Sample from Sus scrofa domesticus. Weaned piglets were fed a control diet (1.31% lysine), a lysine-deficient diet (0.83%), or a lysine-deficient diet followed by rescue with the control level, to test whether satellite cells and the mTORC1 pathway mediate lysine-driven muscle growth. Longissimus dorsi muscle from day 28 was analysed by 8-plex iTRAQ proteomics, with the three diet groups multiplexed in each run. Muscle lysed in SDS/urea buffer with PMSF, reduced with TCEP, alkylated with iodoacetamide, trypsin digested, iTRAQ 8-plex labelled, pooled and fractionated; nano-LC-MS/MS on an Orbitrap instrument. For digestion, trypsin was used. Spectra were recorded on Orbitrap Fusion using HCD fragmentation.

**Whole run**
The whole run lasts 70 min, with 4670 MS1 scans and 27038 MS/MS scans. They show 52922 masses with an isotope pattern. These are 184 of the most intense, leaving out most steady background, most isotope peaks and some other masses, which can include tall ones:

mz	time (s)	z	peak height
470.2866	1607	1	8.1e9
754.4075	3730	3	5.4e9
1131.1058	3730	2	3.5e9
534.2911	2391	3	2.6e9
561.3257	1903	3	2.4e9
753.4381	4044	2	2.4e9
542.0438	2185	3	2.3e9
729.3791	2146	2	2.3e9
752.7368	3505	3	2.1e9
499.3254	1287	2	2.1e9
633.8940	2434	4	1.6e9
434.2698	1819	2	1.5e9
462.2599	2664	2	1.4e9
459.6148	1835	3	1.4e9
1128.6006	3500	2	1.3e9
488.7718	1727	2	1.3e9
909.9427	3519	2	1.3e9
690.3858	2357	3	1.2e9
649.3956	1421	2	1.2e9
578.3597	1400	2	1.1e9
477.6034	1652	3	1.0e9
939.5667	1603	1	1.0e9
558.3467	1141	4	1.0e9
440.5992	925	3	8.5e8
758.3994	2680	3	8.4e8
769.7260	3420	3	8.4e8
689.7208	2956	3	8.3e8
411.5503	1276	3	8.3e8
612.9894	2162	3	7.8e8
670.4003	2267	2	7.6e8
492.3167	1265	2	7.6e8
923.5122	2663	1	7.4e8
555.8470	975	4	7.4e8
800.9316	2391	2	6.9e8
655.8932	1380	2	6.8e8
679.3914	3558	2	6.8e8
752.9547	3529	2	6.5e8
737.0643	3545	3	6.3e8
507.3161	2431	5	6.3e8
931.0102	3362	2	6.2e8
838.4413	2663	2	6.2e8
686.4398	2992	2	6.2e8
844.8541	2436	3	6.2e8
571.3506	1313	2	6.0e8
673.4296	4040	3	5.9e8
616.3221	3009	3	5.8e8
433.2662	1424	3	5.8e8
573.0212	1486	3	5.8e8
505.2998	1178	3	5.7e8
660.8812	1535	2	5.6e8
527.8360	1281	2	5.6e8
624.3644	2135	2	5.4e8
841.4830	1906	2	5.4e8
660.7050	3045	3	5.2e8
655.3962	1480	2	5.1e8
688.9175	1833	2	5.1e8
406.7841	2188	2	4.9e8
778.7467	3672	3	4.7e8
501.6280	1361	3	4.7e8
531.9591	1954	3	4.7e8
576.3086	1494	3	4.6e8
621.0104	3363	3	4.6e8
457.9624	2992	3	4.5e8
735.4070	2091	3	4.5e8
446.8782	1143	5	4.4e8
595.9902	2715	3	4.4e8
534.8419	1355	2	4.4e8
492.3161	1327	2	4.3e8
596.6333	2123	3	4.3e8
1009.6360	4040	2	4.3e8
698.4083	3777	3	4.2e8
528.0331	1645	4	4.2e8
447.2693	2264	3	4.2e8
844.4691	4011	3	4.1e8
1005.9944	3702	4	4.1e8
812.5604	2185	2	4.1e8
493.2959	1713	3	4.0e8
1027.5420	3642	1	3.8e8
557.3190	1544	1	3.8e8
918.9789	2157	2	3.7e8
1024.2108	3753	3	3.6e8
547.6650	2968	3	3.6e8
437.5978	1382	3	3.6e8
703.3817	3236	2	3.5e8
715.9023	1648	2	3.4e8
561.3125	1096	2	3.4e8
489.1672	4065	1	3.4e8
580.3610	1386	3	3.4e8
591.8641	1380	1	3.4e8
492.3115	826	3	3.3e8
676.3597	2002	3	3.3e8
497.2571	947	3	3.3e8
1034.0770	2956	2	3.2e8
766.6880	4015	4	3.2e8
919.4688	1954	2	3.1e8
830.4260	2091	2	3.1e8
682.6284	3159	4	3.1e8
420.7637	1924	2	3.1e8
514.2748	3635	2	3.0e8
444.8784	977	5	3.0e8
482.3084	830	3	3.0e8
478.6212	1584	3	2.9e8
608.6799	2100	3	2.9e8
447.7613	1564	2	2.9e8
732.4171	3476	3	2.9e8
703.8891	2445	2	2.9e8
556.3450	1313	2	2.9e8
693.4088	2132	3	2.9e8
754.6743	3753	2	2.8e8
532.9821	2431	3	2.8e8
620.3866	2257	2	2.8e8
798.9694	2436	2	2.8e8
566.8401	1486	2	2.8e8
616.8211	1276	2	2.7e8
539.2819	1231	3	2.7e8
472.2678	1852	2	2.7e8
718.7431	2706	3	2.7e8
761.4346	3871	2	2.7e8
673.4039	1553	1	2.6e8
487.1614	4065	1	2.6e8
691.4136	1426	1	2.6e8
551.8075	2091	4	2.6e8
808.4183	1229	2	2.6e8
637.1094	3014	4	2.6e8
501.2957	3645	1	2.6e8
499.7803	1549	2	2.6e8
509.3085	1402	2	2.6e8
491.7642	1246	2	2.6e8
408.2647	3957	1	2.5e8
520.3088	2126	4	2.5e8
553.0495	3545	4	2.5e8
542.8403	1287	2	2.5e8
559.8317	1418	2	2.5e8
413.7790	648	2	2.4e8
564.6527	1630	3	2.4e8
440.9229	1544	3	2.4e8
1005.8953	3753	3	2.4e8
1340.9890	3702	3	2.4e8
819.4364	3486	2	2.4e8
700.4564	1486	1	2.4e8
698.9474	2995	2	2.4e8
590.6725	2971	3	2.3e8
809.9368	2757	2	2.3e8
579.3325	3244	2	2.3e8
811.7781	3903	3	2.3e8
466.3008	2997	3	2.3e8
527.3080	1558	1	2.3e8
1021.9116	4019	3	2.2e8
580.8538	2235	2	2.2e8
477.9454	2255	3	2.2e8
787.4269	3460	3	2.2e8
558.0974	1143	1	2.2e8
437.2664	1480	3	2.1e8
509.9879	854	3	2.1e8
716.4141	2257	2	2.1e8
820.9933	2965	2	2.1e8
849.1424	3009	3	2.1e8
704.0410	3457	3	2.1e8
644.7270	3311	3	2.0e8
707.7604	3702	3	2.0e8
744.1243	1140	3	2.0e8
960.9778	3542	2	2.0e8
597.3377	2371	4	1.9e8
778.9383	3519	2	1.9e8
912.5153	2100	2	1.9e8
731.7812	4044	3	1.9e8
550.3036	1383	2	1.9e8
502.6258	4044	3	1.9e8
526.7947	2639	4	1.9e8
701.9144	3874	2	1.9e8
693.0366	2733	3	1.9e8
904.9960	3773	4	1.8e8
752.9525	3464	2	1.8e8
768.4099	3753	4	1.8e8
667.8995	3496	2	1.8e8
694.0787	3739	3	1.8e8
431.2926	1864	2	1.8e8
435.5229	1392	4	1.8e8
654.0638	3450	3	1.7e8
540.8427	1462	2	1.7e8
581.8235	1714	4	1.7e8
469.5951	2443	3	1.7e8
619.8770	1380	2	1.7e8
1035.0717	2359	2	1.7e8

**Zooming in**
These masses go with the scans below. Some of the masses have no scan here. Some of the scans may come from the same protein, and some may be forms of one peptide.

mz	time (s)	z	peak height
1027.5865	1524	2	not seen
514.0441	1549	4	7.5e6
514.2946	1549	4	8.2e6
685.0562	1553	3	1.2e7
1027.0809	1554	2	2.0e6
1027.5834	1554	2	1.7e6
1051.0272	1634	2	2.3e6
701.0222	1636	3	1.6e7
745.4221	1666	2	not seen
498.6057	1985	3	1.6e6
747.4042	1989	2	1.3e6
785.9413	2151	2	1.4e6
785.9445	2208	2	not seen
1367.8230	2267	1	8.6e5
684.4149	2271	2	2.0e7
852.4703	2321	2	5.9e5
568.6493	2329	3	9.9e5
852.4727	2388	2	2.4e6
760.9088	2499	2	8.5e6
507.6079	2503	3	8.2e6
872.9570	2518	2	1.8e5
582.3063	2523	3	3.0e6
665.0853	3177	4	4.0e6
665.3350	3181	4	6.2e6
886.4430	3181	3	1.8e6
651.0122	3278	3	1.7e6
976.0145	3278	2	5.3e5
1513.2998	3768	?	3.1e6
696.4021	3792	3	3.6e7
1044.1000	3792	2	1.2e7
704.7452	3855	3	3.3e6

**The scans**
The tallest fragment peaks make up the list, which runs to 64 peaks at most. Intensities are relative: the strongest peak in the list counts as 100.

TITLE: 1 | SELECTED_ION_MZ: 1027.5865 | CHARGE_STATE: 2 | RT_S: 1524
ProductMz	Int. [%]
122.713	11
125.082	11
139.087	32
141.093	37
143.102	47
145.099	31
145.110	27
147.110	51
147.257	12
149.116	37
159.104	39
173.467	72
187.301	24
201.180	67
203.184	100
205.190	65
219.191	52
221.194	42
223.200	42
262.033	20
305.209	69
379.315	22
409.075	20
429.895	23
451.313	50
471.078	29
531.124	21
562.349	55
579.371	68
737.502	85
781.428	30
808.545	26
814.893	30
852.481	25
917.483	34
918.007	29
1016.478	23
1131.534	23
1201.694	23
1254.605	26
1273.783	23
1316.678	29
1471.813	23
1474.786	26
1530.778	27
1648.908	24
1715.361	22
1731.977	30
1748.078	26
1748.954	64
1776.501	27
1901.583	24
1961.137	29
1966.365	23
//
Interpreted peaks: 305.209 -> cleaved tag, 451.313 -> y1, 562.349 -> y2-NH3, 579.371 -> y2, 737.502 -> b1, 781.428 -> y4, 808.545 -> b2, 1201.694 -> b5, 1474.786 -> b8
Sequences that fit:
1) [+304.2054]-K[+304.2054]ATEYASDQK[+304.2054] selected as M+1	0.99

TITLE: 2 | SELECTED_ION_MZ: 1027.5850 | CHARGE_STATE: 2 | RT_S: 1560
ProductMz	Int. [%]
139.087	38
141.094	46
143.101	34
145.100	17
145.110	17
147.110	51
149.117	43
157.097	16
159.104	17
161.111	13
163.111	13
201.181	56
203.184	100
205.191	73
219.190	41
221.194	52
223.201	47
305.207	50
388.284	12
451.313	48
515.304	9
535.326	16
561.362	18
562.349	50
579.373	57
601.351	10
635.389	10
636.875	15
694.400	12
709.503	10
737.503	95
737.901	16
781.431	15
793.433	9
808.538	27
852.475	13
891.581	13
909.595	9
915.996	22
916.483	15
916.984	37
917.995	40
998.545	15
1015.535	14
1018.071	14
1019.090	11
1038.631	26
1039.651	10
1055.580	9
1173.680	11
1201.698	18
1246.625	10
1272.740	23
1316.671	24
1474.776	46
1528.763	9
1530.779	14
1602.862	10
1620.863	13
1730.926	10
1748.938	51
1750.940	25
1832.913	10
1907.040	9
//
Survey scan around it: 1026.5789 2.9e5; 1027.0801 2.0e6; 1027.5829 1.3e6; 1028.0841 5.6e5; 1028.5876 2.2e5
Interpreted peaks: 451.313 -> y1, 561.362 -> y2-H2O, 562.349 -> y2-NH3, 579.373 -> y2, 601.351 -> b5^2+, 636.875 -> b6^2+, 694.400 -> y3, 709.503 -> a1, 737.503 -> b1, 737.901 -> b8^2+, 781.431 -> y4, 793.433 -> b9-NH3^2+, 808.538 -> b2, 852.475 -> y5, 891.581 -> b3-H2O, 909.595 -> b3, 1015.535 -> y6, 1018.071 -> parent-H2O^2+, 1038.631 -> b4, 1201.698 -> b5, 1272.740 -> b6, 1316.671 -> y9, 1474.776 -> b8, 1602.862 -> b9
Sequences that fit:
1) [+304.2054]-K[+304.2054]ATEYASDQK[+304.2054] selected as M+1	0.99

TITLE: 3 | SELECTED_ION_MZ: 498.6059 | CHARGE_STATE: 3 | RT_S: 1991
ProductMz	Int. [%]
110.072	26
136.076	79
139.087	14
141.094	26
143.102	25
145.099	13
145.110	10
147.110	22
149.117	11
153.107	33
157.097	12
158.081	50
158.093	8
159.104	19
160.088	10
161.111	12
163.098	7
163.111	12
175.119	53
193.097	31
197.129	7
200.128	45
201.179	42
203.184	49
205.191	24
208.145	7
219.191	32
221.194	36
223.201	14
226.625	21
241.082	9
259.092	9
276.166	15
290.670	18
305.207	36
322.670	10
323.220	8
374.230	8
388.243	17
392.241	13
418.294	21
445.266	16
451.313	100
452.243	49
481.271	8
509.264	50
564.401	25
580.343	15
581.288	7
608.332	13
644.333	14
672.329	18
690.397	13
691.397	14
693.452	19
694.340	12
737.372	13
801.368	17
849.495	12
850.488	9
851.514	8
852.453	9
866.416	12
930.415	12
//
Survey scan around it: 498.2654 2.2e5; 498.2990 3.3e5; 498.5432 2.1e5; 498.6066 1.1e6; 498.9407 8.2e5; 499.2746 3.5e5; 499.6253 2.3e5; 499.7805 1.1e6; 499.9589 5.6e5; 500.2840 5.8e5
Interpreted peaks: 136.076 -> imm. Y, 445.266 -> b2-CH4SO, 451.313 -> y1, 452.243 -> b1, 481.271 -> a2, 509.264 -> b2, 564.401 -> y2, 608.332 -> b3-CH4SO, 644.333 -> a3, 672.329 -> b3, 693.452 -> y3, 737.372 -> b4-CH4SO, 801.368 -> b4, 866.416 -> b5-CH4SO, 930.415 -> b5
Sequences that fit:
1) [+304.2054]-M[+15.9949]GYEELK[+304.2054]	0.99

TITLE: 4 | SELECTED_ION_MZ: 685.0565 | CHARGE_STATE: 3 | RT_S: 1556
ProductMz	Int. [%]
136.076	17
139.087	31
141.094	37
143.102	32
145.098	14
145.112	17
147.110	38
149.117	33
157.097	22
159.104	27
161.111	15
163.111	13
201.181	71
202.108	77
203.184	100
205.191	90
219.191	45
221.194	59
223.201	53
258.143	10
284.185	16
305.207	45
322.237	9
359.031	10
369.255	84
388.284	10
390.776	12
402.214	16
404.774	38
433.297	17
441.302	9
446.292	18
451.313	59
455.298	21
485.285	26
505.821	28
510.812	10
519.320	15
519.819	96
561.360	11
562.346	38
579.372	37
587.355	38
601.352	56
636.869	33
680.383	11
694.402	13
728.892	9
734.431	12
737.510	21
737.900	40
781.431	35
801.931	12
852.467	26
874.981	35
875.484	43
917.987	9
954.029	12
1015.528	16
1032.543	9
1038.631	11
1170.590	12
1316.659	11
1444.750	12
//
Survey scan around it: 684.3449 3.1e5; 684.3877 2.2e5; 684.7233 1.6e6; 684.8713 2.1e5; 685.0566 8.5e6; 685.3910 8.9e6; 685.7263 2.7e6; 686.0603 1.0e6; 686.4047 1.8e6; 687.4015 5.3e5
Interpreted peaks: 136.076 -> imm. Y, 369.255 -> b1^2+, 404.774 -> b2^2+, 446.292 -> b3-H2O^2+, 451.313 -> y1, 455.298 -> b3^2+, 510.812 -> b4-H2O^2+, 519.819 -> b4^2+, 561.360 -> y2-H2O, 562.346 -> y2-NH3, 579.372 -> y2, 601.352 -> b5^2+, 636.869 -> b6^2+, 680.383 -> b7^2+, 694.402 -> y3, 728.892 -> b8-H2O^2+, 737.510 -> b1, 737.900 -> b8^2+, 781.431 -> y4, 801.931 -> b9^2+, 852.467 -> y5, 1015.528 -> y6, 1038.631 -> b4, 1316.659 -> y9
Sequences that fit:
1) [+304.2054]-K[+304.2054]ATEYASDQK[+304.2054]	0.99

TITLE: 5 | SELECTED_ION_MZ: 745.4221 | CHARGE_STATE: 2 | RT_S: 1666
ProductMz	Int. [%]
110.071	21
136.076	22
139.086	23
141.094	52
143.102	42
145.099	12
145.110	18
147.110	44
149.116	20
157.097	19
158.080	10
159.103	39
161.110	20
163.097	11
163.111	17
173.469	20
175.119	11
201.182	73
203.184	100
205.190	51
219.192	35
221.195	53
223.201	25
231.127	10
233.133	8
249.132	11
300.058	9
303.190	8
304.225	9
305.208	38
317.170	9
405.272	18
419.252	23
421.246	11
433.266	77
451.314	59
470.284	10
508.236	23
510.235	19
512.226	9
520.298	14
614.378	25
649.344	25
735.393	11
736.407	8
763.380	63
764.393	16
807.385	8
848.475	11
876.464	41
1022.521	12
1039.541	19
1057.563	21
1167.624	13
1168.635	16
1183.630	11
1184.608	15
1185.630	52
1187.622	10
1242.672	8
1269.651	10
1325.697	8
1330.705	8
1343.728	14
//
Interpreted peaks: 136.076 -> imm. Y, 305.208 -> cleaved tag, 405.272 -> a1, 433.266 -> b1, 451.314 -> y1, 520.298 -> b2, 614.378 -> y2, 649.344 -> b3, 736.407 -> parent-H2O^2+, 763.380 -> b4, 848.475 -> a5, 876.464 -> b5, 1057.563 -> y6
Sequences that fit:
1) [+304.2054]-QSENLYK[+304.2054]	0.98

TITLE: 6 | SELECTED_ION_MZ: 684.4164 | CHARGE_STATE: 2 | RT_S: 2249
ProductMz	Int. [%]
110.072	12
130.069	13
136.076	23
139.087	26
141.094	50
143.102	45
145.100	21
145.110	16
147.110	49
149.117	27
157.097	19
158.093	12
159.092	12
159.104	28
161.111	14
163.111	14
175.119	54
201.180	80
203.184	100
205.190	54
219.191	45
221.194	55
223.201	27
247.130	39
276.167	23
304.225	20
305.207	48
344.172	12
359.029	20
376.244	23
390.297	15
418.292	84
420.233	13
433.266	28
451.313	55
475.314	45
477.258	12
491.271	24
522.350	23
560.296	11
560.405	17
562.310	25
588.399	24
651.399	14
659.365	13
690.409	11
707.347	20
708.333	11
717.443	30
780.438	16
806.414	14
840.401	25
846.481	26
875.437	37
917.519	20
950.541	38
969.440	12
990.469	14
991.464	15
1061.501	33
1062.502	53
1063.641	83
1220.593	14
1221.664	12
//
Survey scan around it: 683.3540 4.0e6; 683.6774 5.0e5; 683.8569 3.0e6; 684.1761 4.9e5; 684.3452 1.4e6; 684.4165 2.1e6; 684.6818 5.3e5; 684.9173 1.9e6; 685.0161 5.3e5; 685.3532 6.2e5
Interpreted peaks: 390.297 -> a1, 418.292 -> b1, 451.313 -> y1, 475.314 -> b2, 522.350 -> y2, 560.405 -> a3, 588.399 -> b3, 651.399 -> y3, 717.443 -> b4, 780.438 -> y4, 846.481 -> b5, 917.519 -> b6, 950.541 -> y6
Sequences that fit:
1) [+304.2054]-LGLEEAK[+304.2054]	0.98

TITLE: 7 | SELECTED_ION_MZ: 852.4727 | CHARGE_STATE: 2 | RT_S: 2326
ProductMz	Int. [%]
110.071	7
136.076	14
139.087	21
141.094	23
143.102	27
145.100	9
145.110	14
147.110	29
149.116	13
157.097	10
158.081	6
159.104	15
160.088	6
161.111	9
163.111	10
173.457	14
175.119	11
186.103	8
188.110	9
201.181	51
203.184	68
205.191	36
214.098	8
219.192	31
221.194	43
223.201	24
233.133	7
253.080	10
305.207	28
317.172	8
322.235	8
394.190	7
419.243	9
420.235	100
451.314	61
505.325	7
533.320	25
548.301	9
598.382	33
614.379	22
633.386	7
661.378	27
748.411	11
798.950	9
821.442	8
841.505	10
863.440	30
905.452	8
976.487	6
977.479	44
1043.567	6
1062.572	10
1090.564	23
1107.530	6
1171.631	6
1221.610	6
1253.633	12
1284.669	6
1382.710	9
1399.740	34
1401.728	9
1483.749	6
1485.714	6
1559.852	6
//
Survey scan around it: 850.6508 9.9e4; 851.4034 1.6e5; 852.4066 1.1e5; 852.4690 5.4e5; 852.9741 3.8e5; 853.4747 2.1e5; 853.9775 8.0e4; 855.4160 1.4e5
Interpreted peaks: 136.076 -> imm. Y, 420.235 -> b1, 451.314 -> y1, 505.325 -> a2, 533.320 -> b2, 614.379 -> y2, 633.386 -> a3, 661.378 -> b3, 748.411 -> b4, 841.505 -> y4, 863.440 -> b5, 977.479 -> b6, 1043.567 -> y6, 1062.572 -> a7, 1090.564 -> b7, 1171.631 -> y7, 1253.633 -> b8
Sequences that fit:
1) [+304.2054]-DLQSDNLYK[+304.2054]	0.50
2) [+304.2054]-DLQSDNIYK[+304.2054]	0.50
These differ only by I and L, which have the same mass.

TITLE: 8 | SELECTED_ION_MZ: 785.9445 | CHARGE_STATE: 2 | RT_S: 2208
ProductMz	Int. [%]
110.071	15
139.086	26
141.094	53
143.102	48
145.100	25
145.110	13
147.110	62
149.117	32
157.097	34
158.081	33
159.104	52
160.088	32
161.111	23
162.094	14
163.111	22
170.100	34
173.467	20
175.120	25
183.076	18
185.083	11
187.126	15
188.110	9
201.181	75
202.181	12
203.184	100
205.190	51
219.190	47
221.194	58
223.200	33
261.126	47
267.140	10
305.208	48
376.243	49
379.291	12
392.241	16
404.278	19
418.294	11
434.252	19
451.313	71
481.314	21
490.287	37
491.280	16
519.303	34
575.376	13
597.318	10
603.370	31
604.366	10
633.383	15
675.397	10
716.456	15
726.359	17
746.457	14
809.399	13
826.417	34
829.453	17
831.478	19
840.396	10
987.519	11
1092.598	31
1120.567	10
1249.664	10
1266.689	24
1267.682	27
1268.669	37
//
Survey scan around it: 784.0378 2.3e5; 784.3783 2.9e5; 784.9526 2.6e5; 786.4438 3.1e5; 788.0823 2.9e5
Interpreted peaks: 305.208 -> cleaved tag, 376.243 -> b1, 451.313 -> y1, 490.287 -> b2, 575.376 -> a3, 603.370 -> b3, 716.456 -> b4, 831.478 -> b5, 1120.567 -> b8
Sequences that fit:
1) [+304.2054]-ANLIN[+0.9840]SSDK[+304.2054]	0.75

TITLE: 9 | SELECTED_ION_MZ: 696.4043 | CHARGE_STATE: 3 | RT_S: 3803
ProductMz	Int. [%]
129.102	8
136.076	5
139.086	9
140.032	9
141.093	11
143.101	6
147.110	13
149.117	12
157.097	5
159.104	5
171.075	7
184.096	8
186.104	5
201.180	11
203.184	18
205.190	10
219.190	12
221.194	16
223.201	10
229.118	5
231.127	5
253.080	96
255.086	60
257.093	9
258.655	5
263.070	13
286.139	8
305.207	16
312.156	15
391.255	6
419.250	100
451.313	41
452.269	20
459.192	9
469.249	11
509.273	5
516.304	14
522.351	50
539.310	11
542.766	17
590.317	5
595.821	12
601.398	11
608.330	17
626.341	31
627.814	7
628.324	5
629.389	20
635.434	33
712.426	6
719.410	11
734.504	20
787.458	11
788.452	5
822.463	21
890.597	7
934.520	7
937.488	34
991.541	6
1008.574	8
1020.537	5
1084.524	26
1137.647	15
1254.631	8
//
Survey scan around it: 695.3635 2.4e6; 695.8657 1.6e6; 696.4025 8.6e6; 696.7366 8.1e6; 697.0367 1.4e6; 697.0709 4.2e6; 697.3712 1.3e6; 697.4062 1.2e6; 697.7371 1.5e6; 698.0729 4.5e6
Interpreted peaks: 312.156 -> internal PVD, 451.313 -> y1, 459.192 -> internal PVDM[+15.9949], 522.351 -> y2, 539.310 -> b2, 608.330 -> b3-H2O, 626.341 -> b3, 635.434 -> y3, 734.504 -> y4, 822.463 -> b5, 890.597 -> y6, 937.488 -> b6, 1084.524 -> b7, 1254.631 -> b9
Sequences that fit:
1) [+304.2054]-FSSPVDM[+15.9949]LGVVLAK[+304.2054]	0.99

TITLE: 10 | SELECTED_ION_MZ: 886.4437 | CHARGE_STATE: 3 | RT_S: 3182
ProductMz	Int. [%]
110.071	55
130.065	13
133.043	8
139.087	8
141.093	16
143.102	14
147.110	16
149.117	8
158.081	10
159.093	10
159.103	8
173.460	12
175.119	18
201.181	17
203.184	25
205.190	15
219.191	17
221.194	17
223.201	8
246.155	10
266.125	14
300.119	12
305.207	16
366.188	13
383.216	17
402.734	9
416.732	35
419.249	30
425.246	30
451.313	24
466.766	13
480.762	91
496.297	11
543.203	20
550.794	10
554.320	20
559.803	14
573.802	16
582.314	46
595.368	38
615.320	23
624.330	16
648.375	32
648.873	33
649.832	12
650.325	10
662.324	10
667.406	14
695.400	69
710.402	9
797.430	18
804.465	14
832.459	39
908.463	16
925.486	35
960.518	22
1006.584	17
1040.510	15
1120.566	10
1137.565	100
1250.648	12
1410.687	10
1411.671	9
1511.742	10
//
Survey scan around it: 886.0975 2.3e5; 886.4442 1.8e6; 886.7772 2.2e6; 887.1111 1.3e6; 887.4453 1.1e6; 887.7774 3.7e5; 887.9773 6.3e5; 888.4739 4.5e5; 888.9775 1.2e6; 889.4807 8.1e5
Interpreted peaks: 110.071 -> imm. H, 133.043 -> imm. C(cam), 159.093 -> imm. W, 175.119 -> y1, 246.155 -> y2, 266.125 -> internal HQ, 366.188 -> y3-NH3, 383.216 -> y3, 416.732 -> b4^2+, 419.249 -> b1, 480.762 -> b5^2+, 496.297 -> y4, 543.203 -> internal PDQSD, 554.320 -> a2, 573.802 -> b6^2+, 582.314 -> b2, 595.368 -> y5, 615.320 -> b7-H2O^2+, 624.330 -> b7^2+, 667.406 -> a3, 695.400 -> b3, 710.402 -> y6, 797.430 -> y7, 804.465 -> a4, 832.459 -> b4, 908.463 -> y8-NH3, 925.486 -> y8, 960.518 -> b5, 1040.510 -> y9, 1137.565 -> y10, 1250.648 -> y11, 1410.687 -> y12, 1511.742 -> y13
Sequences that fit:
1) [+304.2054]-NYLHQWTC[+57.0215]LPDQSDVIHAR	0.99

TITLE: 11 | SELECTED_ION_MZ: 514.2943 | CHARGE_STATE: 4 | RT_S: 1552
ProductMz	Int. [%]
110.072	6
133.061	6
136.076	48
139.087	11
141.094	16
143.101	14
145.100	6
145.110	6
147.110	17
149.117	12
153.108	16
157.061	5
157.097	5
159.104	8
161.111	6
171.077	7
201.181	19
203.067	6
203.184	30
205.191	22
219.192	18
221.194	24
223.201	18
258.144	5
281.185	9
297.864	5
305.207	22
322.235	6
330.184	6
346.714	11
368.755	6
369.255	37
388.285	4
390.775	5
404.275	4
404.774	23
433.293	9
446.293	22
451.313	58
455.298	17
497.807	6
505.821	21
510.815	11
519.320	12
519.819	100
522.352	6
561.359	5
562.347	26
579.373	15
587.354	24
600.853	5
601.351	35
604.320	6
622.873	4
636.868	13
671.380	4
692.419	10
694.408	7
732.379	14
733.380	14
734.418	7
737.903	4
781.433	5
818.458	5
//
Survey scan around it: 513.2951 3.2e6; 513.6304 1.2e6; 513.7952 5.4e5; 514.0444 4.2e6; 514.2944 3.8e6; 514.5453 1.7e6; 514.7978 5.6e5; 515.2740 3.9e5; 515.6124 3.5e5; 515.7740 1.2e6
Interpreted peaks: 136.076 -> imm. Y, 305.207 -> cleaved tag, 369.255 -> b1^2+, 404.774 -> b2^2+, 446.293 -> b3-H2O^2+, 451.313 -> y1, 455.298 -> b3^2+, 510.815 -> b4-H2O^2+, 519.819 -> b4^2+, 561.359 -> y2-H2O, 562.347 -> y2-NH3, 579.373 -> y2, 601.351 -> b5^2+, 636.868 -> b6^2+, 671.380 -> b7-H2O^2+, 694.408 -> y3, 737.903 -> b8^2+, 781.433 -> y4
Sequences that fit:
1) [+304.2054]-K[+304.2054]ATEYASDQK[+304.2054] selected as M+1	0.99

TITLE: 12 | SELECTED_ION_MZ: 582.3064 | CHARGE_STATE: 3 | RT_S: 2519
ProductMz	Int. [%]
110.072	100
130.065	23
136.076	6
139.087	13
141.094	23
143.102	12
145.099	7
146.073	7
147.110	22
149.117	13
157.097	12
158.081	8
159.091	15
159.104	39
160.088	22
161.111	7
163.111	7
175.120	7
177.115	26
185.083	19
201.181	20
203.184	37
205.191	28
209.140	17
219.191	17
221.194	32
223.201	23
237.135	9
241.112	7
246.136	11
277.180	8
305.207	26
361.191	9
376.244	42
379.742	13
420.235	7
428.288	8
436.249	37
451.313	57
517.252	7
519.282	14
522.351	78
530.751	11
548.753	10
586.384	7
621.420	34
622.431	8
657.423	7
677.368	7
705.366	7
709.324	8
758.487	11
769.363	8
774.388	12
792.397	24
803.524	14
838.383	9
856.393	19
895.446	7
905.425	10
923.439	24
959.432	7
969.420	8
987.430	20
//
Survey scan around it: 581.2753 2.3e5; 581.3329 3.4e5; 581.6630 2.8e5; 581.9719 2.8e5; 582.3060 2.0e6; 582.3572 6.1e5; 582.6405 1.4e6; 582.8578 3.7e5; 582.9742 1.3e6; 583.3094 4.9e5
Interpreted peaks: 110.072 -> imm. H, 159.091 -> imm. W, 379.742 -> y4^2+, 436.249 -> b1, 451.313 -> y1, 519.282 -> b2-CH4SO, 522.351 -> y2, 621.420 -> y3, 705.366 -> b3-CH4SO, 769.363 -> b3, 792.397 -> b4-CH4SO, 838.383 -> b4-H2O, 856.393 -> b4, 923.439 -> b5-CH4SO, 959.432 -> a5, 969.420 -> b5-H2O, 987.430 -> b5
Sequences that fit:
1) [+304.2054]-MM[+15.9949]WSMHVAK[+304.2054]	0.95

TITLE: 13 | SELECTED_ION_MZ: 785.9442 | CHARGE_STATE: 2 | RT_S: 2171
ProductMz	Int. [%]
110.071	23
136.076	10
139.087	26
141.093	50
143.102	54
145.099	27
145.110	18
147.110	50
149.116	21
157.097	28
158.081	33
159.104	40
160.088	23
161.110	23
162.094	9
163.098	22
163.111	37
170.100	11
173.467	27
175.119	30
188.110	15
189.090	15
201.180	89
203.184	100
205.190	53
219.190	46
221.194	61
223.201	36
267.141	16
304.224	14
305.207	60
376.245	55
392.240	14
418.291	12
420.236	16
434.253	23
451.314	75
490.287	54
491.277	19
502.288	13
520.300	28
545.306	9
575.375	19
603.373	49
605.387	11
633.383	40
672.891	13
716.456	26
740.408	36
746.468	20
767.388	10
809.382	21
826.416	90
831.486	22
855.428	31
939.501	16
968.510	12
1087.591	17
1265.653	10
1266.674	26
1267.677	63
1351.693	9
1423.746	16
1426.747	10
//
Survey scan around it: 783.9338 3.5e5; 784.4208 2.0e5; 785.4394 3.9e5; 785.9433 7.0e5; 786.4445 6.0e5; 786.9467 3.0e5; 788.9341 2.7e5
Interpreted peaks: 305.207 -> cleaved tag, 376.245 -> b1, 451.314 -> y1, 490.287 -> b2, 575.375 -> a3, 603.373 -> b3, 716.456 -> b4, 740.408 -> y4, 831.486 -> b5, 855.428 -> y5, 968.510 -> y6
Sequences that fit:
1) [+304.2054]-ANLIN[+0.9840]SSDK[+304.2054]	0.99

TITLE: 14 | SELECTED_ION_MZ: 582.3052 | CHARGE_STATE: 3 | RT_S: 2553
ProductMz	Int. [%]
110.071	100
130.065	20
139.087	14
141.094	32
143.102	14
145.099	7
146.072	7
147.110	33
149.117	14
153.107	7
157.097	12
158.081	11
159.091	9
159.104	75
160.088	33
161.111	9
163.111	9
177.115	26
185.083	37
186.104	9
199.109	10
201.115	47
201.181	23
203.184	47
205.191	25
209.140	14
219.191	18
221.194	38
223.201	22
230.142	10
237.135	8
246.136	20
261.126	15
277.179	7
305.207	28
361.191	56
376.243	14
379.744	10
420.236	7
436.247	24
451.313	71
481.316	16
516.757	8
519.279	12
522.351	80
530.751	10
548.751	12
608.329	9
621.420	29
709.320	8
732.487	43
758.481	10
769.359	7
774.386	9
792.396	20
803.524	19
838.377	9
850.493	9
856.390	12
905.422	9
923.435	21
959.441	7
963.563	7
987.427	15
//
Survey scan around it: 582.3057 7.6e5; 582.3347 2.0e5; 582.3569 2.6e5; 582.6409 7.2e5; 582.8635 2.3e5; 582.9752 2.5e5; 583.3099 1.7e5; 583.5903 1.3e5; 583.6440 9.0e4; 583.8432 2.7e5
Same precursor as scan 12. Recurring here: scan 12's b1, b3, b4, b5, y1, y2, y3 and y4^2+.
Interpreted peaks: 110.071 -> imm. H, 159.091 -> imm. W, 305.207 -> cleaved tag, 379.744 -> y4^2+, 436.247 -> b1, 451.313 -> y1, 522.351 -> y2, 621.420 -> y3, 758.481 -> y4, 769.359 -> b3, 792.396 -> b4-CH4SO, 838.377 -> b4-H2O, 856.390 -> b4, 923.435 -> b5-CH4SO, 987.427 -> b5
Sequences that fit:
1) [+304.2054]-MM[+15.9949]WSMHVAK[+304.2054]	0.95

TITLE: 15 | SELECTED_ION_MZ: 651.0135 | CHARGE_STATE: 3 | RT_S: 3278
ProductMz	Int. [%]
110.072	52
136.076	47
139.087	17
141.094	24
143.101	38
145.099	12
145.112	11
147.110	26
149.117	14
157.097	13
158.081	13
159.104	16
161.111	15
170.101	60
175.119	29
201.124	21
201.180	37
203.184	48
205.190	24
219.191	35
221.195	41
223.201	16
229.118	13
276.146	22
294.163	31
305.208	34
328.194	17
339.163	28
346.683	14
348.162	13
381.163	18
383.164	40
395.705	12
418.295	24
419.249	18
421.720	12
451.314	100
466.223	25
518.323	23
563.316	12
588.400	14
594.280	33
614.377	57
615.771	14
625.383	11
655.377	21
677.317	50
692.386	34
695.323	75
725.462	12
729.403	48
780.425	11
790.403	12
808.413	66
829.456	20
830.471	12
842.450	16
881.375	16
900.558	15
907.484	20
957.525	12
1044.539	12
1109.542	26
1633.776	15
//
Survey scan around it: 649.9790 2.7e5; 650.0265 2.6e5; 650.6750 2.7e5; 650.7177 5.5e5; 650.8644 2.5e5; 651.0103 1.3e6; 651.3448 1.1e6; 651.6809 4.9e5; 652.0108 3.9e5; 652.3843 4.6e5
Interpreted peaks: 136.076 -> imm. Y, 305.208 -> cleaved tag, 451.314 -> y1, 563.316 -> y7-H2O^2+, 594.280 -> b2, 614.377 -> y2, 677.317 -> b3-H2O, 695.323 -> b3, 729.403 -> y3, 790.403 -> b4-H2O, 808.413 -> b4, 907.484 -> b5, 957.525 -> y5, 1044.539 -> y6, 1109.542 -> b7
Sequences that fit:
1) [+304.2054]-C[+57.0215]Q[+0.9840]TLVSDIDYK[+304.2054]	0.99

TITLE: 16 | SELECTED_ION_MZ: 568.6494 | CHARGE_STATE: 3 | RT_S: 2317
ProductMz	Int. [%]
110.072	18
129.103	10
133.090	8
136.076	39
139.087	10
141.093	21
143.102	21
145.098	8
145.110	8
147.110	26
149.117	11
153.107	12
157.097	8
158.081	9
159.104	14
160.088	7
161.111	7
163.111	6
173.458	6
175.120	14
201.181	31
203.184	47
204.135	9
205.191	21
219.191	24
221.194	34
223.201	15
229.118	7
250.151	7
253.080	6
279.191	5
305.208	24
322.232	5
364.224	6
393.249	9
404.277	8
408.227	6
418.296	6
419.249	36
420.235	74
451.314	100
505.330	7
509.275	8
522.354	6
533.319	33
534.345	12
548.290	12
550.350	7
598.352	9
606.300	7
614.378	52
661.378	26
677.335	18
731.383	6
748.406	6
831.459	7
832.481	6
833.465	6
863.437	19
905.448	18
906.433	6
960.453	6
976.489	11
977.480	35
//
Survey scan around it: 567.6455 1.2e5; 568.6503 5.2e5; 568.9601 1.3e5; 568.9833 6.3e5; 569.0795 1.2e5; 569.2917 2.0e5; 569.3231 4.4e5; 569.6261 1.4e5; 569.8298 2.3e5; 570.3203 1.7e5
Interpreted peaks: 136.076 -> imm. Y, 305.208 -> cleaved tag, 420.235 -> b1, 451.314 -> y1, 505.330 -> a2, 533.319 -> b2, 614.378 -> y2, 661.378 -> b3, 731.383 -> b4-NH3, 748.406 -> b4, 863.437 -> b5, 960.453 -> b6-NH3, 977.480 -> b6
Sequences that fit:
1) [+304.2054]-DLQSDNLYK[+304.2054]	0.50
2) [+304.2054]-DLQSDNIYK[+304.2054]	0.50
These differ only by I and L, which have the same mass.

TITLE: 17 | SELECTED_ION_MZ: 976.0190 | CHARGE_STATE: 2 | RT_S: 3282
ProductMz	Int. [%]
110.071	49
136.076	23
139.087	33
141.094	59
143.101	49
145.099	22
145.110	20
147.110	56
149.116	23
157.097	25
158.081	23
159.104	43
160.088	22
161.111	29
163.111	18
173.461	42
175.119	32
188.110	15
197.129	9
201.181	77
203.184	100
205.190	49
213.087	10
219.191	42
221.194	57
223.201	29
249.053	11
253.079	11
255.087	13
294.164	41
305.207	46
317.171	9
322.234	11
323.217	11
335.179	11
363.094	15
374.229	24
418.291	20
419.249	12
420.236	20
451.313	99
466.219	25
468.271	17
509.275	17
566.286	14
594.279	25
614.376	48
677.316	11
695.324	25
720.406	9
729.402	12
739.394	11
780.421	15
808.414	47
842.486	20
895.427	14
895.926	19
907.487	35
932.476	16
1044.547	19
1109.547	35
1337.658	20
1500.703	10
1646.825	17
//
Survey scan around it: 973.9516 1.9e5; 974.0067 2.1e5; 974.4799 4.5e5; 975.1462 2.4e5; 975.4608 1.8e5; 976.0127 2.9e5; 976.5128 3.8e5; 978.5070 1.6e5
The same neutral mass as scan 15, in a different charge state and at about the same time. The peaks in common include scan 15's b3, b4, b5, b7, y1, y2, y3 and y6.
Interpreted peaks: 136.076 -> imm. Y, 451.313 -> y1, 566.286 -> a2, 594.279 -> b2, 614.376 -> y2, 677.316 -> b3-H2O, 695.324 -> b3, 729.402 -> y3, 780.421 -> a4, 808.414 -> b4, 842.486 -> y4, 907.487 -> b5, 1044.547 -> y6, 1109.547 -> b7, 1337.658 -> b9, 1500.703 -> b10
Sequences that fit:
1) [+304.2054]-C[+57.0215]Q[+0.9840]TLVSDIDYK[+304.2054]	0.99

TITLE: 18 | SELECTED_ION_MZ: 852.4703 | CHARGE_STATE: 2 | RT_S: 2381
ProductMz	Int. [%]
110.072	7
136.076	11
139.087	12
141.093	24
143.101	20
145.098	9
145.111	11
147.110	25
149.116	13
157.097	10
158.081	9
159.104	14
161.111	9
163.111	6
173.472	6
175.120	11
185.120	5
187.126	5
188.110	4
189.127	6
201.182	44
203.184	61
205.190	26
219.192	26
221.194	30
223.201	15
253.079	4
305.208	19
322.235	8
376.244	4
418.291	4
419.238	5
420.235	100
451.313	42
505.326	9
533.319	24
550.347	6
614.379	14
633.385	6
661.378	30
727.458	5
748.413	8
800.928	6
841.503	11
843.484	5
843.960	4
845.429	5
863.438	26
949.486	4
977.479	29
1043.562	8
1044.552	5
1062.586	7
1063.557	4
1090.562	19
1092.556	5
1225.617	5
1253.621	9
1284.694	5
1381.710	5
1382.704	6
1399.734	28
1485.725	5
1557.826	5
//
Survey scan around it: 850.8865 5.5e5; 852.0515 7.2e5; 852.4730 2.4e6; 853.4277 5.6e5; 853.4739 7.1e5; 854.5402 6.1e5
Interpreted peaks: 136.076 -> imm. Y, 305.208 -> cleaved tag, 420.235 -> b1, 451.313 -> y1, 505.326 -> a2, 533.319 -> b2, 614.379 -> y2, 633.385 -> a3, 661.378 -> b3, 727.458 -> y3, 748.413 -> b4, 841.503 -> y4, 843.960 -> parent-NH3^2+, 845.429 -> b5-H2O, 863.438 -> b5, 949.486 -> a6, 977.479 -> b6, 1043.562 -> y6, 1090.562 -> b7, 1253.621 -> b8, 1284.694 -> y8
Sequences that fit:
1) [+304.2054]-DLQSDNLYK[+304.2054]	0.50
2) [+304.2054]-DLQSDNIYK[+304.2054]	0.50
These differ only by I and L, which have the same mass.

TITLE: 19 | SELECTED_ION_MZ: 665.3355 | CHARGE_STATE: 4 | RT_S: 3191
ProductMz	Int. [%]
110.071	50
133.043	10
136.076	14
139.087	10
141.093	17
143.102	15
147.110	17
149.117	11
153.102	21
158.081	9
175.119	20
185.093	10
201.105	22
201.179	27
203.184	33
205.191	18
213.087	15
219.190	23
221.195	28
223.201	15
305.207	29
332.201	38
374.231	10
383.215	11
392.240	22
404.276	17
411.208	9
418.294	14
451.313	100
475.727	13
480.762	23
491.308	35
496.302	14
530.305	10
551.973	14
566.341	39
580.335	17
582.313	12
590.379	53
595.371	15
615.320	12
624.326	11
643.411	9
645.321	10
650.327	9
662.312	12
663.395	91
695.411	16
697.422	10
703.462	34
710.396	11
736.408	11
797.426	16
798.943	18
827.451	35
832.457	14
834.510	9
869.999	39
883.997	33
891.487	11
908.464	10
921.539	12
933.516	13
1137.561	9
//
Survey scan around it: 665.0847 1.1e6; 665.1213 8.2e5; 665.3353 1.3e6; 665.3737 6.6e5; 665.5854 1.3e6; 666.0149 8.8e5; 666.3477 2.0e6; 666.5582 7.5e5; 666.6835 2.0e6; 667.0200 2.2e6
Interpreted peaks: 110.071 -> imm. H, 133.043 -> imm. C(cam), 136.076 -> imm. Y, 175.119 -> y1, 383.215 -> y3, 480.762 -> b5^2+, 496.302 -> y4, 582.313 -> b2, 595.371 -> y5, 615.320 -> b7-H2O^2+, 624.326 -> b7^2+, 695.411 -> b3, 710.396 -> y6, 797.426 -> y7, 832.457 -> b4, 908.464 -> y8-NH3, 1137.561 -> y10
Sequences that fit:
1) [+304.2054]-NYLHQWTC[+57.0215]LPDQSDVIHAR selected as M+1	0.99

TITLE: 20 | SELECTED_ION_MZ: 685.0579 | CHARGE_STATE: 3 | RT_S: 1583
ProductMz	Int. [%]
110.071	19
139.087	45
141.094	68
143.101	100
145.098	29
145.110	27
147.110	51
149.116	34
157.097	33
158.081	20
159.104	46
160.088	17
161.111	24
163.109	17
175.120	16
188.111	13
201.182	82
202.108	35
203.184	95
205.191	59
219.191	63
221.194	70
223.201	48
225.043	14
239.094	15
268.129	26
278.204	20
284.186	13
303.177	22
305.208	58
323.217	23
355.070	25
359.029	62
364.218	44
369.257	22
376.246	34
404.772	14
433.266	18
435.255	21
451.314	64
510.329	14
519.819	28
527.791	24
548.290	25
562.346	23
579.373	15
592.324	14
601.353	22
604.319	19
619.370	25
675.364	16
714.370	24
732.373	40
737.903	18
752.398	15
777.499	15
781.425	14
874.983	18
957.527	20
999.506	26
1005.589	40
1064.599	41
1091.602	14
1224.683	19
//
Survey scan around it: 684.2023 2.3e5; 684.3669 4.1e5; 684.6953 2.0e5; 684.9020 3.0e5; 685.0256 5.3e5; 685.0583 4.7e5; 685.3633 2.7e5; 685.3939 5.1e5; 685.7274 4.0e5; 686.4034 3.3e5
Same precursor as scan 4 and at about the same time. Recurring here: scan 4's b1^2+, b2^2+, b4^2+, b5^2+, b8^2+, y1, y2 and y4.
Interpreted peaks: 305.208 -> cleaved tag, 369.257 -> b1^2+, 404.772 -> b2^2+, 451.314 -> y1, 519.819 -> b4^2+, 562.346 -> y2-NH3, 579.373 -> y2, 601.353 -> b5^2+, 737.903 -> b8^2+, 781.425 -> y4
Sequences that fit:
1) [+304.2054]-K[+304.2054]ATEYASDQK[+304.2054]	0.90

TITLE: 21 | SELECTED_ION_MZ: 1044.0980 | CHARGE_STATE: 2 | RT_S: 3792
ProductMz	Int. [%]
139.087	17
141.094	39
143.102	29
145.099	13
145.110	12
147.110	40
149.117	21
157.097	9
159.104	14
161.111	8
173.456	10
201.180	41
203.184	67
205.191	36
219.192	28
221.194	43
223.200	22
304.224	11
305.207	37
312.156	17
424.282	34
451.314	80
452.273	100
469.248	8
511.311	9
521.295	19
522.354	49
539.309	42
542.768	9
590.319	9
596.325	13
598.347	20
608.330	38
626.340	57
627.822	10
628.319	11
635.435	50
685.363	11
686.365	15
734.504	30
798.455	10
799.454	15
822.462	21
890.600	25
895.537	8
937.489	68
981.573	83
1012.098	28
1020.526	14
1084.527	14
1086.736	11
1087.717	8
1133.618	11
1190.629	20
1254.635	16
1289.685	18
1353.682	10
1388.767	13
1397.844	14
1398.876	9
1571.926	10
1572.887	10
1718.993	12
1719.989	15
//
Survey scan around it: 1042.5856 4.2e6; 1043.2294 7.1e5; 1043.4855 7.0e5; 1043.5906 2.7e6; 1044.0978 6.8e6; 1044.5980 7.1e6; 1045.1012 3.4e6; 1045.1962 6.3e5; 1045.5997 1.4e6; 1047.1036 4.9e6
The same neutral mass as scan 9, in a different charge state and at about the same time. Shared peaks include that scan's b6, b7, b9, y1, y2, y3, y4 and y6.
Interpreted peaks: 157.097 -> internal GV, 312.156 -> internal PVD, 424.282 -> a1, 451.314 -> y1, 452.273 -> b1, 511.311 -> a2, 521.295 -> b2-H2O, 522.354 -> y2, 539.309 -> b2, 598.347 -> a3, 608.330 -> b3-H2O, 626.340 -> b3, 635.435 -> y3, 734.504 -> y4, 822.462 -> b5, 890.600 -> y6, 937.489 -> b6, 1012.098 -> parent-CH4SO^2+, 1020.526 -> b7-CH4SO, 1084.527 -> b7, 1190.629 -> b9-CH4SO, 1254.635 -> b9, 1353.682 -> b10, 1388.767 -> b11-CH4SO, 1571.926 -> y13-CH4SO, 1572.887 -> b13-CH4SO
Sequences that fit:
1) [+304.2054]-FSSPVDM[+15.9949]LGVVLAK[+304.2054]	0.99

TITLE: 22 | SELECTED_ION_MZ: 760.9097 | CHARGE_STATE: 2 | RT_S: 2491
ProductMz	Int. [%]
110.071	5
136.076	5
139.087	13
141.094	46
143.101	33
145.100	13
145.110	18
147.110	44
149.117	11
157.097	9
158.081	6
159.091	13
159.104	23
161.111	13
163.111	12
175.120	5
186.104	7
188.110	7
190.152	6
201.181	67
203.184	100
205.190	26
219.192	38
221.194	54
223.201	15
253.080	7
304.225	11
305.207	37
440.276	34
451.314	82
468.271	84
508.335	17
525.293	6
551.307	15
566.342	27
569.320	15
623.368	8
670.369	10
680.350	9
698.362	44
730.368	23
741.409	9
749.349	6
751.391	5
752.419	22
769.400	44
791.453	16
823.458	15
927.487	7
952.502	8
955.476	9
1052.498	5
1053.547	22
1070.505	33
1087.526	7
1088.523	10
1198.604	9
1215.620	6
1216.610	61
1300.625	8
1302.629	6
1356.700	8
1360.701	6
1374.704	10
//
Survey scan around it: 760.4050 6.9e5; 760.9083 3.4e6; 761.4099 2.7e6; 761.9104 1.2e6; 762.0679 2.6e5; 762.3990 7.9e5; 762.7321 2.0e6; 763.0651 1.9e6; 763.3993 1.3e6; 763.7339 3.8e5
Interpreted peaks: 136.076 -> imm. Y, 159.091 -> imm. W, 440.276 -> a1, 451.314 -> y1, 468.271 -> b1, 551.307 -> b2-H2O, 566.342 -> y2, 569.320 -> b2, 670.369 -> a3, 680.350 -> b3-H2O, 698.362 -> b3, 741.409 -> a4, 751.391 -> b4-H2O, 752.419 -> y3, 769.400 -> b4, 823.458 -> y4, 927.487 -> a5, 952.502 -> y5, 955.476 -> b5, 1052.498 -> b6-H2O, 1053.547 -> y6, 1070.505 -> b6
Sequences that fit:
1) [+304.2054]-YTEAWDK[+304.2054]	0.99

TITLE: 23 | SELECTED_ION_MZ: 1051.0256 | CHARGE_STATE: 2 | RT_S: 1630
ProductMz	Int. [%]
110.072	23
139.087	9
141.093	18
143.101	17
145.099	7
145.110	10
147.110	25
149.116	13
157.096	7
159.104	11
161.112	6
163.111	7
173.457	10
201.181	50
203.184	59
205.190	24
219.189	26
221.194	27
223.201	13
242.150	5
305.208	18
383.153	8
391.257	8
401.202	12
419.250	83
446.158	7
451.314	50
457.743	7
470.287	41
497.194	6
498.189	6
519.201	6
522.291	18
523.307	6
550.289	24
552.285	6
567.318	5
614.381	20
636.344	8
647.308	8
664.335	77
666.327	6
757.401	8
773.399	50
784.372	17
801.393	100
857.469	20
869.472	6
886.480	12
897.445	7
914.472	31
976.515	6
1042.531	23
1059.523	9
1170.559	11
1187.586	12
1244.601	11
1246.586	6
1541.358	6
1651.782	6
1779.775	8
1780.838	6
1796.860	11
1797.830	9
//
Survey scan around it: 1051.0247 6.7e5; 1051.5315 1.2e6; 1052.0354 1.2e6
Interpreted peaks: 110.072 -> imm. H, 242.150 -> internal IQ, 391.257 -> a1, 419.250 -> b1, 451.314 -> y1, 522.291 -> a2, 550.289 -> b2, 614.381 -> y2, 636.344 -> a3, 647.308 -> b3-NH3, 664.335 -> b3, 773.399 -> a4, 784.372 -> b4-NH3, 801.393 -> b4, 857.469 -> y4, 886.480 -> a5, 897.445 -> b5-NH3, 914.472 -> b5, 1042.531 -> b6, 1059.523 -> y6, 1170.559 -> y7-NH3, 1187.586 -> y7, 1244.601 -> b8
Sequences that fit:
1) [+304.2054]-NMNHIQSDNEYK[+304.2054]	0.99

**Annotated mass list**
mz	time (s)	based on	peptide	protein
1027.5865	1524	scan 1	[+304.2054]-K[+304.2054]ATEYASDQK[+304.2054] selected as M+1	SH3 domain-containing protein (A0A8D1MNM1)
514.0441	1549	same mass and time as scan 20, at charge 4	[+304.2054]-K[+304.2054]ATEYASDQK[+304.2054]	SH3 domain-containing protein (A0A8D1MNM1)
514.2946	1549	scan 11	[+304.2054]-K[+304.2054]ATEYASDQK[+304.2054] selected as M+1	SH3 domain-containing protein (A0A8D1MNM1)
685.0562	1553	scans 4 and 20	[+304.2054]-K[+304.2054]ATEYASDQK[+304.2054]	SH3 domain-containing protein (A0A8D1MNM1)
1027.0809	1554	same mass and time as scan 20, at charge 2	[+304.2054]-K[+304.2054]ATEYASDQK[+304.2054]	SH3 domain-containing protein (A0A8D1MNM1)
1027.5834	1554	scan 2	[+304.2054]-K[+304.2054]ATEYASDQK[+304.2054] selected as M+1	SH3 domain-containing protein (A0A8D1MNM1)
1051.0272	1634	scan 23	[+304.2054]-NMNHIQSDNEYK[+304.2054]	SH3 domain-containing protein (A0A8D1MNM1)
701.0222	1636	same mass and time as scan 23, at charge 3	[+304.2054]-NMNHIQSDNEYK[+304.2054]	SH3 domain-containing protein (A0A8D1MNM1)
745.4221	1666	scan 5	[+304.2054]-QSENLYK[+304.2054]	SH3 domain-containing protein (A0A8D1MNM1)
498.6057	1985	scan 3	[+304.2054]-M[+15.9949]GYEELK[+304.2054]	SH3 domain-containing protein (A0A8D1MNM1)
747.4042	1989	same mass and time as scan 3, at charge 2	[+304.2054]-M[+15.9949]GYEELK[+304.2054]	SH3 domain-containing protein (A0A8D1MNM1)
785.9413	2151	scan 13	[+304.2054]-ANLIN[+0.9840]SSDK[+304.2054]	SH3 domain-containing protein (A0A8D1MNM1)
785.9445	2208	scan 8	[+304.2054]-ANLIN[+0.9840]SSDK[+304.2054] (uncertain)	SH3 domain-containing protein (A0A8D1MNM1), if the peptide is right
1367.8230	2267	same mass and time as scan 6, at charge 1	[+304.2054]-LGLEEAK[+304.2054]	SH3 domain-containing protein (A0A8D1MNM1)
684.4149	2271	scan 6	[+304.2054]-LGLEEAK[+304.2054]	SH3 domain-containing protein (A0A8D1MNM1)
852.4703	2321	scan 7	[+304.2054]-DLQSDNLYK[+304.2054] (I or L uncertain)	SH3 domain-containing protein (A0A8D1MNM1)
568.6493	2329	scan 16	[+304.2054]-DLQSDNLYK[+304.2054] (I or L uncertain)	SH3 domain-containing protein (A0A8D1MNM1)
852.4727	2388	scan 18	[+304.2054]-DLQSDNLYK[+304.2054] (I or L uncertain)	SH3 domain-containing protein (A0A8D1MNM1)
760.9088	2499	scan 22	[+304.2054]-YTEAWDK[+304.2054]	SH3 domain-containing protein (A0A8D1MNM1)
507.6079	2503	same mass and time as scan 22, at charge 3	[+304.2054]-YTEAWDK[+304.2054]	SH3 domain-containing protein (A0A8D1MNM1)
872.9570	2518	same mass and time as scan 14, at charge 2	[+304.2054]-MM[+15.9949]WSMHVAK[+304.2054]	SH3 domain-containing protein (A0A8D1MNM1)
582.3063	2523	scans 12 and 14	[+304.2054]-MM[+15.9949]WSMHVAK[+304.2054]	SH3 domain-containing protein (A0A8D1MNM1)
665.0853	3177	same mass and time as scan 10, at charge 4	[+304.2054]-NYLHQWTC[+57.0215]LPDQSDVIHAR	SH3 domain-containing protein (A0A8D1MNM1)
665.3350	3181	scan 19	[+304.2054]-NYLHQWTC[+57.0215]LPDQSDVIHAR selected as M+1	SH3 domain-containing protein (A0A8D1MNM1)
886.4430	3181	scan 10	[+304.2054]-NYLHQWTC[+57.0215]LPDQSDVIHAR	SH3 domain-containing protein (A0A8D1MNM1)
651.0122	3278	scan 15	[+304.2054]-C[+57.0215]Q[+0.9840]TLVSDIDYK[+304.2054]	SH3 domain-containing protein (A0A8D1MNM1)
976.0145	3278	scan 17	[+304.2054]-C[+57.0215]Q[+0.9840]TLVSDIDYK[+304.2054]	SH3 domain-containing protein (A0A8D1MNM1)
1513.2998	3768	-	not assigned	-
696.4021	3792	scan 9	[+304.2054]-FSSPVDM[+15.9949]LGVVLAK[+304.2054]	SH3 domain-containing protein (A0A8D1MNM1)
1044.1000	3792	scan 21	[+304.2054]-FSSPVDM[+15.9949]LGVVLAK[+304.2054]	SH3 domain-containing protein (A0A8D1MNM1)
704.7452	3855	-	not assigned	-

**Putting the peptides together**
- Scans 1, 2, 3, 4, 5, 6, 7, 9, 10, 11, 12, 13, 14, 15, 16, 17, 18, 19, 20, 21, 22 and 23: 12 peptides of SH3 domain-containing protein (A0A8D1MNM1). These scans cover residues 2153-2164, 2189-2198, 2402-2408, 2500-2508, 2512-2518, 2569-2577, 2595-2608, 2610-2639, 2643-2651, 2718-2724 and 2755-2761 of its 6666 residues. Scan 8 may belong here too.